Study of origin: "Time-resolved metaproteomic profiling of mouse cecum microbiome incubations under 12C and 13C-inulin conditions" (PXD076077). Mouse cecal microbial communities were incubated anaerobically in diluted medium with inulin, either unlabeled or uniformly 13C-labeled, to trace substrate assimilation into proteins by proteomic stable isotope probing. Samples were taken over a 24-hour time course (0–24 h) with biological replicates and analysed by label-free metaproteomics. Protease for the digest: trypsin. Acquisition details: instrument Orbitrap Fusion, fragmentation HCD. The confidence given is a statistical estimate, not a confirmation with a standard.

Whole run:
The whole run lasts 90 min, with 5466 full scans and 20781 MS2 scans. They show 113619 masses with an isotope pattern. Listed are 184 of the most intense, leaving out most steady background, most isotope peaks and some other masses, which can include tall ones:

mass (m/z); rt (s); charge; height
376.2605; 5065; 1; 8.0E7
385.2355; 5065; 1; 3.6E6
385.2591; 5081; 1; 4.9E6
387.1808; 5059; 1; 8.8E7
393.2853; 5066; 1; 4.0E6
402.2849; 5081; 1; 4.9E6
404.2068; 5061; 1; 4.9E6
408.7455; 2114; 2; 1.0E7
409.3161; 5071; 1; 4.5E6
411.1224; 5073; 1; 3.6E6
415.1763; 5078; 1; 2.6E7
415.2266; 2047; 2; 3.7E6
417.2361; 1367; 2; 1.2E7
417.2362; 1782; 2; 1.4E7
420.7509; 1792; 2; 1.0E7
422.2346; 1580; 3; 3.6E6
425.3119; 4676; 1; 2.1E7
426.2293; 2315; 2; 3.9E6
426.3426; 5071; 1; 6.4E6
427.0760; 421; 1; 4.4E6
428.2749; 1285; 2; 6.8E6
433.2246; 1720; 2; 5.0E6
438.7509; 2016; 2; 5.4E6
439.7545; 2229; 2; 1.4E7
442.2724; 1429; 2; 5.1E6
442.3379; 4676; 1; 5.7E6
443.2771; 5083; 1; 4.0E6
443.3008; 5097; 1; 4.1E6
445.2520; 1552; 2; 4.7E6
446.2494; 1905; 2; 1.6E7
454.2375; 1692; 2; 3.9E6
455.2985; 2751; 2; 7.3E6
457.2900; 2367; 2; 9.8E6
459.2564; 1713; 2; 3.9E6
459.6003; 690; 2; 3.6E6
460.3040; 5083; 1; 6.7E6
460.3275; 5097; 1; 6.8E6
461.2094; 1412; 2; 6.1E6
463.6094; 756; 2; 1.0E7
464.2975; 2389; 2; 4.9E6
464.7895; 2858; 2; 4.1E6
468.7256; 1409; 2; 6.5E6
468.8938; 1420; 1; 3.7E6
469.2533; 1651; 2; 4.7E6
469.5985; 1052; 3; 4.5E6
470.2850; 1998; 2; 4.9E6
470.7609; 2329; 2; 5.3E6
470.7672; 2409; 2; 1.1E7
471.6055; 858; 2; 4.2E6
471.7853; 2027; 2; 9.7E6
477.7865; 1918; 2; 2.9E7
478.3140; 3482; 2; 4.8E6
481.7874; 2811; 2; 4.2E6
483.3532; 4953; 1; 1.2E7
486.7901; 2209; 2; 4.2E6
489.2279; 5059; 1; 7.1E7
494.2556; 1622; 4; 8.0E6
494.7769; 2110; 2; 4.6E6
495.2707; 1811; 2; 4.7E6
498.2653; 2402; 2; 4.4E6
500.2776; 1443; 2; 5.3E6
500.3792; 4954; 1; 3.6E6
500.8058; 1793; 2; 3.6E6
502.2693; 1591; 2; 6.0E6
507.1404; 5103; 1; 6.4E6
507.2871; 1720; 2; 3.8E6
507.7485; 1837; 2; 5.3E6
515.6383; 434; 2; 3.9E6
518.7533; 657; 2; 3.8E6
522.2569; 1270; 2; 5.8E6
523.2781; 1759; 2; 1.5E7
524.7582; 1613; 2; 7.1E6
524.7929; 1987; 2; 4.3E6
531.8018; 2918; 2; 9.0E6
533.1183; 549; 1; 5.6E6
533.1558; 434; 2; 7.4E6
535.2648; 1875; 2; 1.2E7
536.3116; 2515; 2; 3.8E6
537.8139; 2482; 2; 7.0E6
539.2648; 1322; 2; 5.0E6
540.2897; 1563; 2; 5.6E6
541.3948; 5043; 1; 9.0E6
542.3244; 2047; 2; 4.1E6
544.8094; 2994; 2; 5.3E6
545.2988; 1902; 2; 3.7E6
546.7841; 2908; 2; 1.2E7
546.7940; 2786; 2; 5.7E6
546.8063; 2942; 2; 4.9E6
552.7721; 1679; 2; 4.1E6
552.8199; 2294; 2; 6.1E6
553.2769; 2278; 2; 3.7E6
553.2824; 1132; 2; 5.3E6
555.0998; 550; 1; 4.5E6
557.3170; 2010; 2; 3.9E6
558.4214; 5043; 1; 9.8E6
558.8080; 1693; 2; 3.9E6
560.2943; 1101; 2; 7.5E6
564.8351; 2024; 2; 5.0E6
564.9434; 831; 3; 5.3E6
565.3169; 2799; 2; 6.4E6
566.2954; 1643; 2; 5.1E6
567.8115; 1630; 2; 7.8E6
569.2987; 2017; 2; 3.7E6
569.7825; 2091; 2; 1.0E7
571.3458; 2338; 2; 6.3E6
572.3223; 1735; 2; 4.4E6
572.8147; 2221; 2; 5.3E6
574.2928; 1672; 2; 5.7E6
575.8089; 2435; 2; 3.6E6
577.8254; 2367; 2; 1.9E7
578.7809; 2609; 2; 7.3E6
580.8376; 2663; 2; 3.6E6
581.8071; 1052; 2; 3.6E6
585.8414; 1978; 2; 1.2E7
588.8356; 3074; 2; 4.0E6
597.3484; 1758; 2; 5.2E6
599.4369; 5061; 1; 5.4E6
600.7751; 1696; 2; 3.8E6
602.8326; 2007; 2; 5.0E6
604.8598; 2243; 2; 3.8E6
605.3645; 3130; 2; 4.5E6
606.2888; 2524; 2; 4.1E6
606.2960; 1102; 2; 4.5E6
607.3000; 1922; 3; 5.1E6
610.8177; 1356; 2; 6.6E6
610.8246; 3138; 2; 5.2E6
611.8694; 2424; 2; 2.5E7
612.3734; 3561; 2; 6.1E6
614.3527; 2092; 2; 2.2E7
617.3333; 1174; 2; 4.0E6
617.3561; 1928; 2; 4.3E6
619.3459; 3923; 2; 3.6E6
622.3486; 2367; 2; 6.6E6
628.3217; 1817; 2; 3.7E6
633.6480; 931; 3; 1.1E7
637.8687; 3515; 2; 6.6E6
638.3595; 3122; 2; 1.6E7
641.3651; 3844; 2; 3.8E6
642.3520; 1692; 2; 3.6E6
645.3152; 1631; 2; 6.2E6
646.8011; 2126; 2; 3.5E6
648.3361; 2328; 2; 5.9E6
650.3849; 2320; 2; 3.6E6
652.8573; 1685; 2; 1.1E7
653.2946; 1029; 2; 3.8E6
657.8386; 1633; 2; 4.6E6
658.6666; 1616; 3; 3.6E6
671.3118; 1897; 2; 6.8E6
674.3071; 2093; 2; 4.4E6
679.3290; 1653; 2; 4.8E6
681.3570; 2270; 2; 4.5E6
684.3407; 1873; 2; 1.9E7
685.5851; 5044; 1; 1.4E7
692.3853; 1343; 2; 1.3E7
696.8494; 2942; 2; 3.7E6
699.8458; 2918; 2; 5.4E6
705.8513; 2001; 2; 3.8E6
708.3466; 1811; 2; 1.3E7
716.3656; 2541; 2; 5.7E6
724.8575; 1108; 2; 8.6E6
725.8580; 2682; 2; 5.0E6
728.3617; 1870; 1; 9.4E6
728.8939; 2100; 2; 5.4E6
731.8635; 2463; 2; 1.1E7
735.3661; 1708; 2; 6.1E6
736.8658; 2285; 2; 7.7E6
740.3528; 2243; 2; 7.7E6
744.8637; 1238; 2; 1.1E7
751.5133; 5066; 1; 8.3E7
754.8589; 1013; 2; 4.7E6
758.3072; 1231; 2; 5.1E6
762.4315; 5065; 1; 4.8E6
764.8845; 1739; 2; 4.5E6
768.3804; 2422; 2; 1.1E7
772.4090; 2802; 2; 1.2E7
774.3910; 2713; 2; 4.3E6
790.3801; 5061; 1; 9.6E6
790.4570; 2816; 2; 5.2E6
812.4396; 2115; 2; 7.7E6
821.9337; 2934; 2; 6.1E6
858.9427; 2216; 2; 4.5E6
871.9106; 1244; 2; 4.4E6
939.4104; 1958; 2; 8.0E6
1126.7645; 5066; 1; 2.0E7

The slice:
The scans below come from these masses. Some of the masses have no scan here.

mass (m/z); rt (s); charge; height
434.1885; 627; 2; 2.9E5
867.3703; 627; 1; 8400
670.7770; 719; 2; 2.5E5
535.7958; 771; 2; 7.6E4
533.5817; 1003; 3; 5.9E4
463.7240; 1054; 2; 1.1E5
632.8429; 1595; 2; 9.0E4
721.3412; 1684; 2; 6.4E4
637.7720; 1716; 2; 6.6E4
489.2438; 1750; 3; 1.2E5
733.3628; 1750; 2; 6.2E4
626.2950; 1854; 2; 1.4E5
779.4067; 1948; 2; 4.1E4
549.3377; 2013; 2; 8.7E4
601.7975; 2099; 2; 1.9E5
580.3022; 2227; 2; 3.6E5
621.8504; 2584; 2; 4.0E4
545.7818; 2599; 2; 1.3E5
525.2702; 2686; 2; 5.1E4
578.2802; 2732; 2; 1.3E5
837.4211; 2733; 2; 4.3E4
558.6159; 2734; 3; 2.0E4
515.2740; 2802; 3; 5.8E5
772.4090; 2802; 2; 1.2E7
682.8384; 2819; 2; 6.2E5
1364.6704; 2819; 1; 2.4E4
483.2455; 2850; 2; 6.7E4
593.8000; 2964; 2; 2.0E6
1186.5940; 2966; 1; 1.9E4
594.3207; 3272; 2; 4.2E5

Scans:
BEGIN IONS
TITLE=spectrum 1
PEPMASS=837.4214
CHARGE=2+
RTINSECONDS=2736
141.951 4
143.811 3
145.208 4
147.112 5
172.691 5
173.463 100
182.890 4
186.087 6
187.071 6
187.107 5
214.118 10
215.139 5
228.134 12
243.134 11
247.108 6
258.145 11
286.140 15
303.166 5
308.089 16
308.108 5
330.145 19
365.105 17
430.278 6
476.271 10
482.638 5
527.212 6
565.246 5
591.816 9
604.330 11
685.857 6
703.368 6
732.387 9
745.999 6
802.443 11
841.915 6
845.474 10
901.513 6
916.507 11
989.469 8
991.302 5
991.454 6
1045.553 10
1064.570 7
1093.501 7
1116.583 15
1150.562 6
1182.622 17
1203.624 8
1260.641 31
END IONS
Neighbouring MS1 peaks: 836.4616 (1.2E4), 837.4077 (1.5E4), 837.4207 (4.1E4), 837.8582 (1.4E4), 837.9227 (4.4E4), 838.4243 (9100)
Peptide matches:
* ADVQGSAEALQQSLEK (confidence 0.99)
Peak labels: 147.112 y(1), 476.271 y(4), 604.330 y(5), 732.387 y(6), 845.474 y(7), 916.507 y(8), 1045.553 y(9), 1116.583 y(10), 1203.624 y(11), 1260.641 y(12), 187.071 b(2), 286.140 b(3), 685.857 y(13)-H2O++, 258.145 a(3)

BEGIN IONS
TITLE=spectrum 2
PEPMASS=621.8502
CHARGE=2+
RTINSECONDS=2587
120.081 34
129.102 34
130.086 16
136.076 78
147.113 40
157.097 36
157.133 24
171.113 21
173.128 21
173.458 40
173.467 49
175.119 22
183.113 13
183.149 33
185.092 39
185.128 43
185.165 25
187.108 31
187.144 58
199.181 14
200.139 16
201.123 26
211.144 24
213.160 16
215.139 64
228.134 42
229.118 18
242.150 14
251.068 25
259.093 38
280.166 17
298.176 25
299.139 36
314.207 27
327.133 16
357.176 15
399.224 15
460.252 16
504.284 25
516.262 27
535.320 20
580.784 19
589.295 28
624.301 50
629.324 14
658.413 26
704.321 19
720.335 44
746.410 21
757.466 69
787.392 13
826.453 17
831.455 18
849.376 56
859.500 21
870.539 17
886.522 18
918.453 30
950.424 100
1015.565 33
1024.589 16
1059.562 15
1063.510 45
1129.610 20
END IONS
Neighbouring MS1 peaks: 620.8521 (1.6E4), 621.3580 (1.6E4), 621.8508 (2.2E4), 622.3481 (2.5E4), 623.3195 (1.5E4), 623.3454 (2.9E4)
Peptide matches:
* INEEVEIVGIK (confidence 0.80)
Peak labels: 147.113 y(1), 658.413 y(6), 886.522 y(8), 1015.565 y(9), 1129.610 y(10), 228.134 b(2), 357.176 b(3), 129.102 y(1)-H2O, 130.086 y(1)-NH3, 200.139 a(2)

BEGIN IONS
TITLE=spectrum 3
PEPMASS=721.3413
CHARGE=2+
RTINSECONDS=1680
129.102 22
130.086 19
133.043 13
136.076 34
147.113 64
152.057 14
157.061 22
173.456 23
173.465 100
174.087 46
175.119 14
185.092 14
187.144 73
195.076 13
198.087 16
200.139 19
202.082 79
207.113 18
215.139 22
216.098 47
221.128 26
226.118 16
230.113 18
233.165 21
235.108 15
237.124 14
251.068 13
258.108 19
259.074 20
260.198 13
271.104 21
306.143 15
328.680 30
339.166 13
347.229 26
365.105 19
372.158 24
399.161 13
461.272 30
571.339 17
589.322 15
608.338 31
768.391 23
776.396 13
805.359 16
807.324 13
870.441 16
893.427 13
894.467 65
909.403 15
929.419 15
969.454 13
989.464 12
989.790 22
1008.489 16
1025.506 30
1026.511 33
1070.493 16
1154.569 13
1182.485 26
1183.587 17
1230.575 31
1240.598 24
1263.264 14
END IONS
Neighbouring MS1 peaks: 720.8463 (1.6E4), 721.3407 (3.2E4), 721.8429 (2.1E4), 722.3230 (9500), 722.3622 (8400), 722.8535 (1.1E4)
Peptide matches:
* NSSQMTNAFNTVK (confidence 0.99)
Peak labels: 147.113 y(1), 347.229 y(3), 461.272 y(4), 608.338 y(5), 894.467 y(8), 1025.506 y(9), 1240.598 y(11), 202.082 b(2), 129.102 y(1)-H2O, 130.086 y(1)-NH3, 776.396 y(7)-NH3, 1008.489 y(9)-NH3, 271.104 b(3)-H2O, 399.161 b(4)-H2O, 174.087 a(2), 1026.511 y(9) isotope

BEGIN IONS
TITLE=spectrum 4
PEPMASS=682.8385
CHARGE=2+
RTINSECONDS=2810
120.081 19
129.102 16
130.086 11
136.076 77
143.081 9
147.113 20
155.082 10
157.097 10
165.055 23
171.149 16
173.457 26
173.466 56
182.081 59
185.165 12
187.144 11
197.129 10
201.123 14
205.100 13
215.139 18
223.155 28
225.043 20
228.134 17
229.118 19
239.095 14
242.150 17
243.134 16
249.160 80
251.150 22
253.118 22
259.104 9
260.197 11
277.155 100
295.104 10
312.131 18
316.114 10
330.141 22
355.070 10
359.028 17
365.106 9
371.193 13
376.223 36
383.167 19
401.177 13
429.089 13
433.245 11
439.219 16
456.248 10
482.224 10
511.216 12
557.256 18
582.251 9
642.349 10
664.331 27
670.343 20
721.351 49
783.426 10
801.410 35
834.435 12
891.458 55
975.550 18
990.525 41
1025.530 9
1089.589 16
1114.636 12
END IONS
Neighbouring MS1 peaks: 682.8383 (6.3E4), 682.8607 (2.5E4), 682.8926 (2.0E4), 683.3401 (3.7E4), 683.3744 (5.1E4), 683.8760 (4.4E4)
Peptide matches:
* AAVEEGIIAGGGSAY (confidence 0.99)
Peak labels: 182.081 y(1), 253.118 y(2), 511.216 y(6), 582.251 y(7), 143.081 b(2), 242.150 b(3), 371.193 b(4), 557.256 b(6), 670.343 b(7), 783.426 b(8), 1025.530 b(12), 482.224 b(5)-H2O, 642.349 a(7), 259.104 internal-GGGS, 316.114 internal-EEG, 136.076 immonium Y

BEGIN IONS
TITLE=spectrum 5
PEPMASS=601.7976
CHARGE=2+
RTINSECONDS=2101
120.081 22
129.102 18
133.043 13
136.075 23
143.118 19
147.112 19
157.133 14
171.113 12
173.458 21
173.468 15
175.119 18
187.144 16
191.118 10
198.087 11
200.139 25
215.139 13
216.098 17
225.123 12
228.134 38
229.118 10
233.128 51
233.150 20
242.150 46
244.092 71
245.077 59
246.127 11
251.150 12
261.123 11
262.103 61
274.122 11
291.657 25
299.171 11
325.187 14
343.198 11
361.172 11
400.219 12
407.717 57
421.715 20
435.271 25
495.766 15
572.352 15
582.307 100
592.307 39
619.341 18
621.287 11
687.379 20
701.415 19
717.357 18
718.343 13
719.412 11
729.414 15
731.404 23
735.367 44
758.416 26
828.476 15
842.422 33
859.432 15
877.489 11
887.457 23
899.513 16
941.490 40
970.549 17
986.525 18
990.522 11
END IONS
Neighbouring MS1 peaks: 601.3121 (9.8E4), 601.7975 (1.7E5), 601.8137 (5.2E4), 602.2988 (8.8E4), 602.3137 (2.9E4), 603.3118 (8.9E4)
Peptide matches:
* HIALM(+15.99)PYVQD (confidence 0.98)
Peak labels: 262.103 y(2), 361.172 y(3), 621.287 y(5), 251.150 b(2), 435.271 b(4), 582.307 b(5), 291.657 b(5)++, 842.422 b(7), 421.715 b(7)++, 941.490 b(8), 244.092 y(2)-H2O, 245.077 y(2)-NH3, 877.489 b(8)-CH4SO, 136.075 immonium Y

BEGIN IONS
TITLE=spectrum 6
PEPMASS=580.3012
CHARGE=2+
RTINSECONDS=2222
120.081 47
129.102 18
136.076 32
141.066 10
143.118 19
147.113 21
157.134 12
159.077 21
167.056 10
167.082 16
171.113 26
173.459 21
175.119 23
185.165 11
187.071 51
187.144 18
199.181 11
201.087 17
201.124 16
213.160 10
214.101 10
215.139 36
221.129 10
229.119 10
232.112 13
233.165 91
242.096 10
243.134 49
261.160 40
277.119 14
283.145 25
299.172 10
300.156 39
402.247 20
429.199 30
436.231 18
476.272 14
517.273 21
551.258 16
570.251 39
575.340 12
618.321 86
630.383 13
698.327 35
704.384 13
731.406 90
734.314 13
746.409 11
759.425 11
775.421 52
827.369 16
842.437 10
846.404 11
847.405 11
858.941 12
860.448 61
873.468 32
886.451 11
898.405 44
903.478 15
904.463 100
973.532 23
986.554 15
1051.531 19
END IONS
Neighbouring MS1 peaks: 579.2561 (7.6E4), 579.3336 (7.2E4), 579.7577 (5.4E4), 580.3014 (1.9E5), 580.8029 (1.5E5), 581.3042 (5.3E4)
Peptide matches:
* GELEITDLNR (confidence 0.98)
Peak labels: 175.119 y(1), 402.247 y(3), 517.273 y(4), 618.321 y(5), 731.406 y(6), 860.448 y(7), 973.532 y(8), 187.071 b(2), 300.156 b(3), 429.199 b(4), 842.437 y(7)-H2O, 159.077 a(2)
Another precursor seems to contribute: QMAEFDNFR (2+, m/z 579.26): 436.231 y(3), 551.258 y(4), 698.327 y(5), 827.369 y(6), 898.405 y(7)

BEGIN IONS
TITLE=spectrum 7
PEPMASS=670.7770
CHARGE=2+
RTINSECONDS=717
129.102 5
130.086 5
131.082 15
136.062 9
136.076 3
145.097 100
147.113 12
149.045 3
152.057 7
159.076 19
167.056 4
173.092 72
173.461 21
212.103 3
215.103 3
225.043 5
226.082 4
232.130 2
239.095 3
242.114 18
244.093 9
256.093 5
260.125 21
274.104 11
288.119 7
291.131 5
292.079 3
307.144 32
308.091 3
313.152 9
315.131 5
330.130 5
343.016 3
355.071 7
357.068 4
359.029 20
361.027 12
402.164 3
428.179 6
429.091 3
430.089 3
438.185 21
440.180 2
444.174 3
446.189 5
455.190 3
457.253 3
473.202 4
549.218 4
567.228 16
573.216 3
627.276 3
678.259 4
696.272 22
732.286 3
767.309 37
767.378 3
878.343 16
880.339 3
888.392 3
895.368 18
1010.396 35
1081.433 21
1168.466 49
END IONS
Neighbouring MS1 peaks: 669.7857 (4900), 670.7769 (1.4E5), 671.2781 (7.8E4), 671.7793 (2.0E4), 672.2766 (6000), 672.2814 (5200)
Peptide matches:
* TASADQAEEMC(+57.02)K (confidence 0.99)
Peak labels: 147.113 y(1), 307.144 y(2), 438.185 y(3), 567.228 y(4), 696.272 y(5), 767.309 y(6), 895.368 y(7), 1010.396 y(8), 1081.433 y(9), 1168.466 y(10), 173.092 b(2), 260.125 b(3), 446.189 b(5), 129.102 y(1)-H2O, 130.086 y(1)-NH3, 549.218 y(4)-H2O, 678.259 y(5)-H2O, 878.343 y(7)-NH3, 242.114 b(3)-H2O, 313.152 b(4)-H2O, 428.179 b(5)-H2O, 627.276 b(7)-H2O, 145.097 a(2), 232.130 a(3), 131.082 internal-AS-CO, 159.076 internal-AS, 244.093 internal-DQ, 256.093 internal-SAD-H2O, 274.104 internal-SAD, 292.079 internal-MC(+57.02), 315.131 internal-ADQ, 330.130 internal-AEE, 402.164 internal-SADQ, 444.174 internal-DQAE

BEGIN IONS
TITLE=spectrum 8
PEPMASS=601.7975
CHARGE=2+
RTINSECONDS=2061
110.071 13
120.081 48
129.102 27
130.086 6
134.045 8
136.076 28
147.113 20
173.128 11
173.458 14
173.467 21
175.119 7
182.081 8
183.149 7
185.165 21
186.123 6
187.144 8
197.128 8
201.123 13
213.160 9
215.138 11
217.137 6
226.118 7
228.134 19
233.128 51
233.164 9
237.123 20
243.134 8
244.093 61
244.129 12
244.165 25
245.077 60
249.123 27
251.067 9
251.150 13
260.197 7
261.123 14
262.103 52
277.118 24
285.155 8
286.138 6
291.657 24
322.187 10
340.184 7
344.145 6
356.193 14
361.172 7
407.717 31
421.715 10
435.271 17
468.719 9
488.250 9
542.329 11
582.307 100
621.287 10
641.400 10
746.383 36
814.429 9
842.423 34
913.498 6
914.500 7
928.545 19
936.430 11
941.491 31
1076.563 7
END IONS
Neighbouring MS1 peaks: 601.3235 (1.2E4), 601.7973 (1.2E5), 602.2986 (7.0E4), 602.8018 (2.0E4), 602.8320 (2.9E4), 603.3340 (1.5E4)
Same precursor as scan 5. Recurring here: scan 5's b(5), b(5)++, b(7), b(7)++, b(8), y(2), y(3) and y(5).
Peptide matches:
* HIALM(+15.99)PYVQD (confidence 0.99)
Peak labels: 134.045 y(1), 262.103 y(2), 361.172 y(3), 621.287 y(5), 251.150 b(2), 322.187 b(3), 435.271 b(4), 582.307 b(5), 291.657 b(5)++, 340.184 b(6)++, 842.423 b(7), 421.715 b(7)++, 941.491 b(8), 244.093 y(2)-H2O, 245.077 y(2)-NH3, 344.145 y(3)-NH3, 814.429 a(7), 913.498 a(8), 228.134 internal-VQ, 233.128 internal-PY-CO, 261.123 internal-PY, 488.250 internal-PYVQ, 110.071 immonium H, 136.076 immonium Y, 914.500 a(8) isotope

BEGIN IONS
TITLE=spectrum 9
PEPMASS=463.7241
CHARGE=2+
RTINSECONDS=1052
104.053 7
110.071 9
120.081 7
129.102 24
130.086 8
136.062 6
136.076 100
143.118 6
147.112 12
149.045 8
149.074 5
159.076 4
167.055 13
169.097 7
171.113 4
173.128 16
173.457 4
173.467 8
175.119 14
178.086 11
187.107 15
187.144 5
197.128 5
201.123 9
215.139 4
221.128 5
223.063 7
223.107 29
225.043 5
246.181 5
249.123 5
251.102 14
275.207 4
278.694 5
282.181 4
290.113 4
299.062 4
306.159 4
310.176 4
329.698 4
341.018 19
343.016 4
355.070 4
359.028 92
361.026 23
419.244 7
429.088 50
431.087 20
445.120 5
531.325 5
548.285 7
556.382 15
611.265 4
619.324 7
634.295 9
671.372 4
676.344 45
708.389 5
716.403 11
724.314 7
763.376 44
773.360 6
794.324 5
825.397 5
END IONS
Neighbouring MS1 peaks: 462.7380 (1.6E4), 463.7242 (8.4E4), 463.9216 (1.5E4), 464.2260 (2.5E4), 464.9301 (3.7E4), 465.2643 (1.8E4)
Peptide matches:
* YSGAEIMR (confidence 0.99)
Peak labels: 175.119 y(1), 306.159 y(2), 419.244 y(3), 548.285 y(4), 619.324 y(5), 676.344 y(6), 763.376 y(7), 251.102 b(2), 290.113 b(3)-H2O, 223.107 a(2), 104.053 immonium M, 136.076 immonium Y

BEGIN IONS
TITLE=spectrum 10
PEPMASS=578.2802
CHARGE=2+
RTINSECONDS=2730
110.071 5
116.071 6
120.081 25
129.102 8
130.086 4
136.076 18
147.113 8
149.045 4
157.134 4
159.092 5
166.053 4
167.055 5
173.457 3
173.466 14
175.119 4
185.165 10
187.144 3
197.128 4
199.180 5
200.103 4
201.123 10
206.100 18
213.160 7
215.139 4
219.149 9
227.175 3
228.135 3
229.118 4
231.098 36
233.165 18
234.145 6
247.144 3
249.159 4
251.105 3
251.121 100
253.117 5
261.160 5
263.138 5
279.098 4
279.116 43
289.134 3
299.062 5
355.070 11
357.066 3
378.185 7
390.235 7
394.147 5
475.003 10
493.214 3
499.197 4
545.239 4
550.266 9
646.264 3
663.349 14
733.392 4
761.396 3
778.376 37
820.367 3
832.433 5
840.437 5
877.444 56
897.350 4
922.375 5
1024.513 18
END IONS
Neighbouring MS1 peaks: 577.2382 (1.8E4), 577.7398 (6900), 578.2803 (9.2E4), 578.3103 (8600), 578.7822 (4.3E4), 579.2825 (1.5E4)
Peptide matches:
* MFVDLC(+57.02)GVSK (confidence 0.99)
Peak labels: 147.113 y(1), 234.145 y(2), 390.235 y(4), 550.266 y(5), 663.349 y(6), 778.376 y(7), 877.444 y(8), 1024.513 y(9), 279.116 b(2), 378.185 b(3), 493.214 b(4), 129.102 y(1)-H2O, 130.086 y(1)-NH3, 251.121 a(2), 201.123 internal-DL-CO, 219.149 internal-FV-CO, 229.118 internal-DL, 247.144 internal-FV, 120.081 immonium F

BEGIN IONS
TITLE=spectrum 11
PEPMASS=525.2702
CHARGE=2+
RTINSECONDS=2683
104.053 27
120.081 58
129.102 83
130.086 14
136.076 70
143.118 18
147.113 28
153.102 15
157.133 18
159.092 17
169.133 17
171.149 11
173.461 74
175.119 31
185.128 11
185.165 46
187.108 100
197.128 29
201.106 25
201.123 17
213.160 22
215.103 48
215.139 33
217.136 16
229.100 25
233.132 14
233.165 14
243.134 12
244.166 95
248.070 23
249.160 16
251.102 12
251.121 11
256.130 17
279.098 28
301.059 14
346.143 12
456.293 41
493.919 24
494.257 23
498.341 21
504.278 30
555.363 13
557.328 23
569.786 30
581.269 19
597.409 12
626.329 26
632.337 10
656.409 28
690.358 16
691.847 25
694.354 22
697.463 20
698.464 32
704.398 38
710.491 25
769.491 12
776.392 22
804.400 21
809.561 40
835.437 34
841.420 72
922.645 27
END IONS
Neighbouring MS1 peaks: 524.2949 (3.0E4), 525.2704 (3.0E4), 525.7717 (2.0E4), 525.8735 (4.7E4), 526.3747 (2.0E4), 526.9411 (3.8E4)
Peptide matches:
* DVMFVVDPK (confidence 0.99)
Peak labels: 147.113 y(1), 244.166 y(2), 557.328 y(5), 704.398 y(6), 835.437 y(7), 215.103 b(2), 346.143 b(3), 129.102 y(1)-H2O, 130.086 y(1)-NH3, 187.108 a(2), 104.053 immonium M, 120.081 immonium F

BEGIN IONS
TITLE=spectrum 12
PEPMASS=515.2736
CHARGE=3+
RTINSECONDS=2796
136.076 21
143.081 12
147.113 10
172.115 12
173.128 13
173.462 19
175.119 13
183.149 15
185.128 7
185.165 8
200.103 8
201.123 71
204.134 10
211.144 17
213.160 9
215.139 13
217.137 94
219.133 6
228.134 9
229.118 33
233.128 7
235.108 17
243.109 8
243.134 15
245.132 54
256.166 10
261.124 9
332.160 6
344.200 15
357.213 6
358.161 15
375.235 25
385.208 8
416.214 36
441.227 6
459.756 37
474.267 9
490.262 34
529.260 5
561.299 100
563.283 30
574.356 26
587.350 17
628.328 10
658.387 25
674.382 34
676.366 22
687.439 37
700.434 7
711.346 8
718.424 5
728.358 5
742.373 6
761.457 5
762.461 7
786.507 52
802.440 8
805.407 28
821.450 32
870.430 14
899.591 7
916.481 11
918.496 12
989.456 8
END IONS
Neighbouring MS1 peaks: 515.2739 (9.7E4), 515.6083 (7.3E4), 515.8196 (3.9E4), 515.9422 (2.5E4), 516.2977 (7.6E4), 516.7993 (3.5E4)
Peptide matches:
* AALESGVNQLADTVR (confidence 0.99)
Peak labels: 175.119 y(1), 375.235 y(3), 490.262 y(4), 561.299 y(5), 674.382 y(6), 802.440 y(7), 916.481 y(8), 143.081 b(2), 256.166 b(3), 385.208 b(4), 529.260 b(6), 628.328 b(7), 742.373 b(8), 870.430 b(9), 357.213 a(4)

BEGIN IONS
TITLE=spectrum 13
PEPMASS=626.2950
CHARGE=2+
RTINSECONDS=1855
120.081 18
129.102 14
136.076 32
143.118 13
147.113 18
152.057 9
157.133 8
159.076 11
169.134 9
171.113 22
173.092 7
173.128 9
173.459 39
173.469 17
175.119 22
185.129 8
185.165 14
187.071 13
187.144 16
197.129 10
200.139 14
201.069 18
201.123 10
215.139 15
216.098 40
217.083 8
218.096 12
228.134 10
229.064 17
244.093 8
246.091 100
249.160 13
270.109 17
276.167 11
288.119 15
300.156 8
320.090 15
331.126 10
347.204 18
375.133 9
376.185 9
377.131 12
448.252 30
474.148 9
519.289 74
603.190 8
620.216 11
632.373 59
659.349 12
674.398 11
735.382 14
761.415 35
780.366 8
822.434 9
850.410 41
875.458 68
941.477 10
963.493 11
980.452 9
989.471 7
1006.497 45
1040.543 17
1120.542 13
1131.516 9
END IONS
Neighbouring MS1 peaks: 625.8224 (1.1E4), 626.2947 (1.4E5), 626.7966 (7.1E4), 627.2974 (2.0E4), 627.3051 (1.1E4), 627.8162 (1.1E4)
Peptide matches:
* MNMNELATASR(+14.02) (confidence 0.45)
Peak labels: 276.167 y(2), 347.204 y(3), 448.252 y(4), 519.289 y(5), 632.373 y(6), 761.415 y(7), 875.458 y(8), 1006.497 y(9), 1120.542 y(10), 246.091 b(2), 377.131 b(3), 620.216 b(5), 989.471 y(9)-NH3, 229.064 b(2)-NH3, 474.148 b(4)-NH3, 603.190 b(5)-NH3, 218.096 a(2), 157.133 internal-LA-CO, 159.076 internal-AS, 173.092 internal-AT, 185.129 internal-LA, 216.098 internal-NE-CO, 244.093 internal-NE, 375.133 internal-MNE

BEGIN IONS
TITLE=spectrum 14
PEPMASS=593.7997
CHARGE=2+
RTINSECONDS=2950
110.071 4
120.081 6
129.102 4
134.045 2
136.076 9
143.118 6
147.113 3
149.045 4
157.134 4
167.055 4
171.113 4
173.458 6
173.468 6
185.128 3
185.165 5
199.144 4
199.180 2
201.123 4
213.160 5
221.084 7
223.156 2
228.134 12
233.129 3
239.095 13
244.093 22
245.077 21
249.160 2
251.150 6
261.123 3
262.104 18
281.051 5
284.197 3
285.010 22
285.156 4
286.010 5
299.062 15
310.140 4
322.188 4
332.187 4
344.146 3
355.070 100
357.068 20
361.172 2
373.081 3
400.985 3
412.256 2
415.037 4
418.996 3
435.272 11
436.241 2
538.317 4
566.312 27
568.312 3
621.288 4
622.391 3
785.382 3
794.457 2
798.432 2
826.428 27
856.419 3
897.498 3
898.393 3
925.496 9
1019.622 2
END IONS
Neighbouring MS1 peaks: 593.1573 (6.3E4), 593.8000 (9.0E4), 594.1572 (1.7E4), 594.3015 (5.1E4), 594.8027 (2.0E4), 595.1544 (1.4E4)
Compared with scan 8, the neutral mass is about 16.00 Da lighter. The peaks in common include that scan's b(2), b(3), b(4), y(1), y(2), y(3) and y(5). Shifted by that mass, divided by the ion's charge: scan 8's b(5) to 566.312, b(6)++ to 332.187, b(7) to 826.428, b(8) to 925.496.
Peptide matches:
* HIALMPYVQD (confidence 0.99)
Peak labels: 134.045 y(1), 262.104 y(2), 361.172 y(3), 621.288 y(5), 251.150 b(2), 322.188 b(3), 435.272 b(4), 566.312 b(5), 332.187 b(6)++, 826.428 b(7), 925.496 b(8), 244.093 y(2)-H2O, 245.077 y(2)-NH3, 344.146 y(3)-NH3, 223.156 a(2), 538.317 a(5), 798.432 a(7), 897.498 a(8), 110.071 immonium H, 136.076 immonium Y

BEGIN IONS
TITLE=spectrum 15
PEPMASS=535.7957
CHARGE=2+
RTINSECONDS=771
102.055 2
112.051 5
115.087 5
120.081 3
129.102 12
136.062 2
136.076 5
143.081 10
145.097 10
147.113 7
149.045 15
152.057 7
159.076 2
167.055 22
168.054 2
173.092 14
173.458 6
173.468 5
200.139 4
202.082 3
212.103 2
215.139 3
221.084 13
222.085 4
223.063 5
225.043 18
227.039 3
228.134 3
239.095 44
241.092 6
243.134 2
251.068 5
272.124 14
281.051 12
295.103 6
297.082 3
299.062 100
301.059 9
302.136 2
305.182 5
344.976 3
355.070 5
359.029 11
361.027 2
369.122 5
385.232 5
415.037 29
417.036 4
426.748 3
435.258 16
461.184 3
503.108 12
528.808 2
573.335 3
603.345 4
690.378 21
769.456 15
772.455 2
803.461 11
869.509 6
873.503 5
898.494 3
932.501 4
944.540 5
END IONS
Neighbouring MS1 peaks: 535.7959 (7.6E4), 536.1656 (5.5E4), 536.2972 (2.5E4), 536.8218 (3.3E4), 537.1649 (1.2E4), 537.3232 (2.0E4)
Peptide matches:
* TAEPVLNAQK (confidence 0.90)
Peak labels: 147.113 y(1), 573.335 y(5), 769.456 y(7), 385.232 y(7)++, 898.494 y(8), 173.092 b(2), 302.136 b(3), 129.102 y(1)-H2O, 145.097 a(2), 102.055 immonium E

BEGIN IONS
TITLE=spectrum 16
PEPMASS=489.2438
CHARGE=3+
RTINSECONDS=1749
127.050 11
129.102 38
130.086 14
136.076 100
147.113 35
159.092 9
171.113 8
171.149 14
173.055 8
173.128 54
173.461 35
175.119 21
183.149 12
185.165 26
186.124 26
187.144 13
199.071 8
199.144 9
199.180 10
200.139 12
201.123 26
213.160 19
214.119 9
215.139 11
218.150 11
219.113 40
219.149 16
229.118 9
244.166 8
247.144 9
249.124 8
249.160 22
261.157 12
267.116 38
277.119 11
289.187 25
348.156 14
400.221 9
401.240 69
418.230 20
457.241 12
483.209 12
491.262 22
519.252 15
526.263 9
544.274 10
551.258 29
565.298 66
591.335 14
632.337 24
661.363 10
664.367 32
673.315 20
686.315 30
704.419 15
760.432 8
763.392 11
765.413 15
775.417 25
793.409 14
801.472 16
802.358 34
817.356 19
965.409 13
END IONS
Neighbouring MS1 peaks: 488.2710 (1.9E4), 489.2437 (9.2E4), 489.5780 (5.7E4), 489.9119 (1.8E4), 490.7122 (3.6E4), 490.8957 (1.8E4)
Peptide matches:
* KNDVSEEVFEAAK (confidence 0.99)
Peak labels: 147.113 y(1), 218.150 y(2), 289.187 y(3), 418.230 y(4), 565.298 y(5), 664.367 y(6), 793.409 y(7), 457.241 b(4), 544.274 b(5), 673.315 b(6), 802.358 b(7), 129.102 y(1)-H2O, 130.086 y(1)-NH3, 200.139 y(2)-H2O, 201.123 y(2)-NH3, 400.221 y(4)-H2O, 526.263 b(5)-H2O, 348.156 internal-FEA

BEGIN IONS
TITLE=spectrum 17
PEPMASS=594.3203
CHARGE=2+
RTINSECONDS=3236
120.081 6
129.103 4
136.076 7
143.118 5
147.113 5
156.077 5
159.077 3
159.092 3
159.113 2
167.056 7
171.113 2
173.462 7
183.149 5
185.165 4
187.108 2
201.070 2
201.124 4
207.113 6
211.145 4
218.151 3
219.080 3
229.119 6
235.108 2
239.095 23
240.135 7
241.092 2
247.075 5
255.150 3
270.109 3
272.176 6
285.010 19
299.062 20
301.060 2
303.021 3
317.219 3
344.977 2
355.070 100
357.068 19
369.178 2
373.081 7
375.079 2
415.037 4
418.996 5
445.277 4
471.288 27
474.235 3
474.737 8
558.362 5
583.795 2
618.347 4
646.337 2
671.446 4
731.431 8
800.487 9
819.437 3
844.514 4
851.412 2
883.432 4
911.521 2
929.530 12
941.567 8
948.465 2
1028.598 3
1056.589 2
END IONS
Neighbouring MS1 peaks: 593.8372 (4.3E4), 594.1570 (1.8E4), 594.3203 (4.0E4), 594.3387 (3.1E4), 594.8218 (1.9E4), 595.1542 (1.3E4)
Peptide matches:
* MDPLIQELTK (confidence 0.90)
Peak labels: 147.113 y(1), 618.347 y(5), 731.431 y(6), 844.514 y(7), 941.567 y(8), 471.288 y(8)++, 1056.589 y(9), 247.075 b(2), 129.103 y(1)-H2O, 219.080 a(2)

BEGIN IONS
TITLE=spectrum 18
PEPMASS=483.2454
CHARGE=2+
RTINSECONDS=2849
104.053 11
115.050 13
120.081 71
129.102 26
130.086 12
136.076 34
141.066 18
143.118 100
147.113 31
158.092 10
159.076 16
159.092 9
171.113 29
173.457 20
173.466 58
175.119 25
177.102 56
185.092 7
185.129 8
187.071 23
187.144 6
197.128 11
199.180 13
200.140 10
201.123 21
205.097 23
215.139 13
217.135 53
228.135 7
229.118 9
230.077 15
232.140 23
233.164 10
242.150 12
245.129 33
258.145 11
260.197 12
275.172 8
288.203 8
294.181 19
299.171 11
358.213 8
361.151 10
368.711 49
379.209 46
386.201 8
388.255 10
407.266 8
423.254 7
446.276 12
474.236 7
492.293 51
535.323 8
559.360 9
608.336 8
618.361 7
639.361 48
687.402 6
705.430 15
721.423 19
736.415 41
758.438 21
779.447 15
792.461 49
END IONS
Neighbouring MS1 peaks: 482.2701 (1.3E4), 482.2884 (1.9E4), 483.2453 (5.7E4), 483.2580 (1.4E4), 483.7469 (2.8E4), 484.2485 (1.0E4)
Peptide matches:
* GGDPFLFGR (confidence 0.50)
* GGDPFIFGR (confidence 0.50)
Peak labels (first sequence): 175.119 y(1), 232.140 y(2), 379.209 y(3), 492.293 y(4), 639.361 y(5), 736.415 y(6), 368.711 y(6)++, 115.050 b(2), 230.077 b(3), 158.092 y(1)-NH3, 474.236 precursor-H2O++, 358.213 internal-PFL, 120.081 immonium F

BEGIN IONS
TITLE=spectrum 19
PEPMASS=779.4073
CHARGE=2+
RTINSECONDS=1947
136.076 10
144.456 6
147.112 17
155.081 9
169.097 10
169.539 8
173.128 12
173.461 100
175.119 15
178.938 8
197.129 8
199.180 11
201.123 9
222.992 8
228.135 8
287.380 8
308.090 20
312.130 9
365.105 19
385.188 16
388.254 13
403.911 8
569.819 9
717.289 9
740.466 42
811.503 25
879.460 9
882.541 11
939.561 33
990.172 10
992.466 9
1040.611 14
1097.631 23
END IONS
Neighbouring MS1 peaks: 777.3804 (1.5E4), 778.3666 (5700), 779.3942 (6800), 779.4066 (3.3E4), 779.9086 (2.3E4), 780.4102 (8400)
Peptide matches: unknown

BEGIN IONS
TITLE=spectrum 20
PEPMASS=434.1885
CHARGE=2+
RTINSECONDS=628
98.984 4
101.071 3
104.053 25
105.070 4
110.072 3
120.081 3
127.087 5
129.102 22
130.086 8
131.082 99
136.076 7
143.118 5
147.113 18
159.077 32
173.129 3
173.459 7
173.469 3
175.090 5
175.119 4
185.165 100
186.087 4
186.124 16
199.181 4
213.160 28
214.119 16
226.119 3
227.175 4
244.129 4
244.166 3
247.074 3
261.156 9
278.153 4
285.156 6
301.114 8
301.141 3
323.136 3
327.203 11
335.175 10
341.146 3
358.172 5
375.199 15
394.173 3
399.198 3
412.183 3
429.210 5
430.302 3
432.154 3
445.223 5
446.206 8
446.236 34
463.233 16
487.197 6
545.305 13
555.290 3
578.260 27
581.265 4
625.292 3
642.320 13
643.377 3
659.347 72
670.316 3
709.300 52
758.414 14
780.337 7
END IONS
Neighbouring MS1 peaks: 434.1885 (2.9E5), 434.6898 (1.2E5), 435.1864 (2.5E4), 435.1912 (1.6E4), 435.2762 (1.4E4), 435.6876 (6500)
Peptide matches:
* SAMDQGMK (confidence 0.99)
Peak labels: 147.113 y(1), 278.153 y(2), 335.175 y(3), 463.233 y(4), 578.260 y(5), 709.300 y(6), 780.337 y(7), 159.077 b(2), 129.102 y(1)-H2O, 130.086 y(1)-NH3, 445.223 y(4)-H2O, 446.206 y(4)-NH3, 131.082 a(2), 301.114 internal-DQG, 432.154 internal-MDQG, 101.071 immonium Q, 104.053 immonium M

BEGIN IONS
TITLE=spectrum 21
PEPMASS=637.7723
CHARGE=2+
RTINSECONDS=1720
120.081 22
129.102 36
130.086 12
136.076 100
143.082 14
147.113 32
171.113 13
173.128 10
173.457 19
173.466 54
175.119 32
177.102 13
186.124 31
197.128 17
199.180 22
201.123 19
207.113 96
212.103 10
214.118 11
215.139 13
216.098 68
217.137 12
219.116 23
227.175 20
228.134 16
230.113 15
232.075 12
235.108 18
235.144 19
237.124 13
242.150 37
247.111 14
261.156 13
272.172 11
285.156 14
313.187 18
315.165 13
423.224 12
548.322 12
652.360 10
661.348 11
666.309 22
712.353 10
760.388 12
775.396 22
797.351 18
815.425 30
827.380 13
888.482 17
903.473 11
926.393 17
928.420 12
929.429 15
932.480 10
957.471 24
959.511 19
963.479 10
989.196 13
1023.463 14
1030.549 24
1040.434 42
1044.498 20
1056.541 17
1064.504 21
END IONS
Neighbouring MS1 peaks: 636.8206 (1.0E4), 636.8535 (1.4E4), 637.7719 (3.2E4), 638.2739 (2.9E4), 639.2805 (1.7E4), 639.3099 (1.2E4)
Peptide matches:
* AYNEMNEFEK (confidence 0.95)
Peak labels: 147.113 y(1), 423.224 y(3), 666.309 y(5), 797.351 y(6), 926.393 y(7), 1040.434 y(8), 235.108 b(2), 129.102 y(1)-H2O, 130.086 y(1)-NH3, 207.113 a(2), 120.081 immonium F, 136.076 immonium Y

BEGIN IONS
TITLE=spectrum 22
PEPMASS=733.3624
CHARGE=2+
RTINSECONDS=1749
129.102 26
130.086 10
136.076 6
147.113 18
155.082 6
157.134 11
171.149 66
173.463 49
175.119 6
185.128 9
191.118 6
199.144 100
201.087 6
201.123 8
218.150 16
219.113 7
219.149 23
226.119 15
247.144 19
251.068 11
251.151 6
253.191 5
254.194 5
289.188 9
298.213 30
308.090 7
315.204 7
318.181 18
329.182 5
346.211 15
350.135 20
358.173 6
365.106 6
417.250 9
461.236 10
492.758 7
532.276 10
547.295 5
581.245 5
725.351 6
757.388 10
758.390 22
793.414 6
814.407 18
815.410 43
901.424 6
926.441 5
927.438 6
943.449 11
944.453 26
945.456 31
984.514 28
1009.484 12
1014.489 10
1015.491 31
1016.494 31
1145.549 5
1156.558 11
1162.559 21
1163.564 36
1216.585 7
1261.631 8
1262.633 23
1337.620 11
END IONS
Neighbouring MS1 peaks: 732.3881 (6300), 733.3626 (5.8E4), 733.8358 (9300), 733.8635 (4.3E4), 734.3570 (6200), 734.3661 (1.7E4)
Same neutral mass as scan 16, at another charge and at about the same time. Recurring here: scan 16's y(1), y(2), y(3) and y(7).
Peptide matches:
* KNDVSEEVFEAAK (confidence 0.90)
Peak labels: 147.113 y(1), 218.150 y(2), 289.188 y(3), 793.414 y(7), 1009.484 y(9), 1337.620 y(12), 358.173 b(3), 901.424 b(8), 129.102 y(1)-H2O, 130.086 y(1)-NH3, 201.123 y(2)-NH3, 226.119 b(2)-NH3

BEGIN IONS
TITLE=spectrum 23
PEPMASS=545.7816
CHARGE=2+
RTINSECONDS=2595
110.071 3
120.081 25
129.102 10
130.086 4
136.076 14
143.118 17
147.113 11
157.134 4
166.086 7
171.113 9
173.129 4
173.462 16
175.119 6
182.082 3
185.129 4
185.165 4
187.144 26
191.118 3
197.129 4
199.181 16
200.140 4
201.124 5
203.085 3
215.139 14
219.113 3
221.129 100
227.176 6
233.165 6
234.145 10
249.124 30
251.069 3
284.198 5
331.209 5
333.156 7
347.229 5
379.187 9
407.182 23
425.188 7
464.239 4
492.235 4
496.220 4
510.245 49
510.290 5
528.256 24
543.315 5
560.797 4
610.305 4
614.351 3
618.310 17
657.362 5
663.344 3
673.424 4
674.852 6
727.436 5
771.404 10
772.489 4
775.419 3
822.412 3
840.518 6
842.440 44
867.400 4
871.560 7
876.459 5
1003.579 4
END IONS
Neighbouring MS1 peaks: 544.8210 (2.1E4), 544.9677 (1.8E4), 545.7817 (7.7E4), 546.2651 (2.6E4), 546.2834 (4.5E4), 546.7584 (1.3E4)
Peptide matches:
* TFANFYISK (confidence 0.99)
Peak labels: 147.113 y(1), 234.145 y(2), 347.229 y(3), 510.290 y(4), 657.362 y(5), 771.404 y(6), 842.440 y(7), 249.124 b(2), 129.102 y(1)-H2O, 130.086 y(1)-NH3, 221.129 a(2), 333.156 internal-FAN, 496.220 internal-ANFY, 120.081 immonium F, 136.076 immonium Y

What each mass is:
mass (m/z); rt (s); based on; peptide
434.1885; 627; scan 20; SAMDQGMK
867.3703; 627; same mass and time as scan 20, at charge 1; SAMDQGMK
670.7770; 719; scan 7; TASADQAEEMC(+57.02)K
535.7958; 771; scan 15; TAEPVLNAQK
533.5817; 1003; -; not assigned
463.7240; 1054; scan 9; YSGAEIMR
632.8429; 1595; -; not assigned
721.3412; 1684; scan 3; NSSQMTNAFNTVK
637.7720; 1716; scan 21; AYNEMNEFEK
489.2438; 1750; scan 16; KNDVSEEVFEAAK
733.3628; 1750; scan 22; KNDVSEEVFEAAK
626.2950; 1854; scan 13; MNMNELATASR(+14.02) (only a guess)
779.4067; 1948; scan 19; not assigned
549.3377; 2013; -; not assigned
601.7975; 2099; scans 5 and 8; HIALM(+15.99)PYVQD
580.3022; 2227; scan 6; GELEITDLNR
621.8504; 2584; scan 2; INEEVEIVGIK (uncertain)
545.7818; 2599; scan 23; TFANFYISK
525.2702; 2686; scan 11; DVMFVVDPK
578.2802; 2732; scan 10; MFVDLC(+57.02)GVSK
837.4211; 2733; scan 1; ADVQGSAEALQQSLEK
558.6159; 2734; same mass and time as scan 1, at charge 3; ADVQGSAEALQQSLEK
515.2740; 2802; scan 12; AALESGVNQLADTVR
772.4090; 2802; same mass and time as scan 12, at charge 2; AALESGVNQLADTVR
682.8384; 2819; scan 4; AAVEEGIIAGGGSAY
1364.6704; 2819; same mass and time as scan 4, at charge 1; AAVEEGIIAGGGSAY
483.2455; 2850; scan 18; GGDPFLFGR (I or L uncertain)
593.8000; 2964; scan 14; HIALMPYVQD
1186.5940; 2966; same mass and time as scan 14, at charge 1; HIALMPYVQD
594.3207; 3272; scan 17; MDPLIQELTK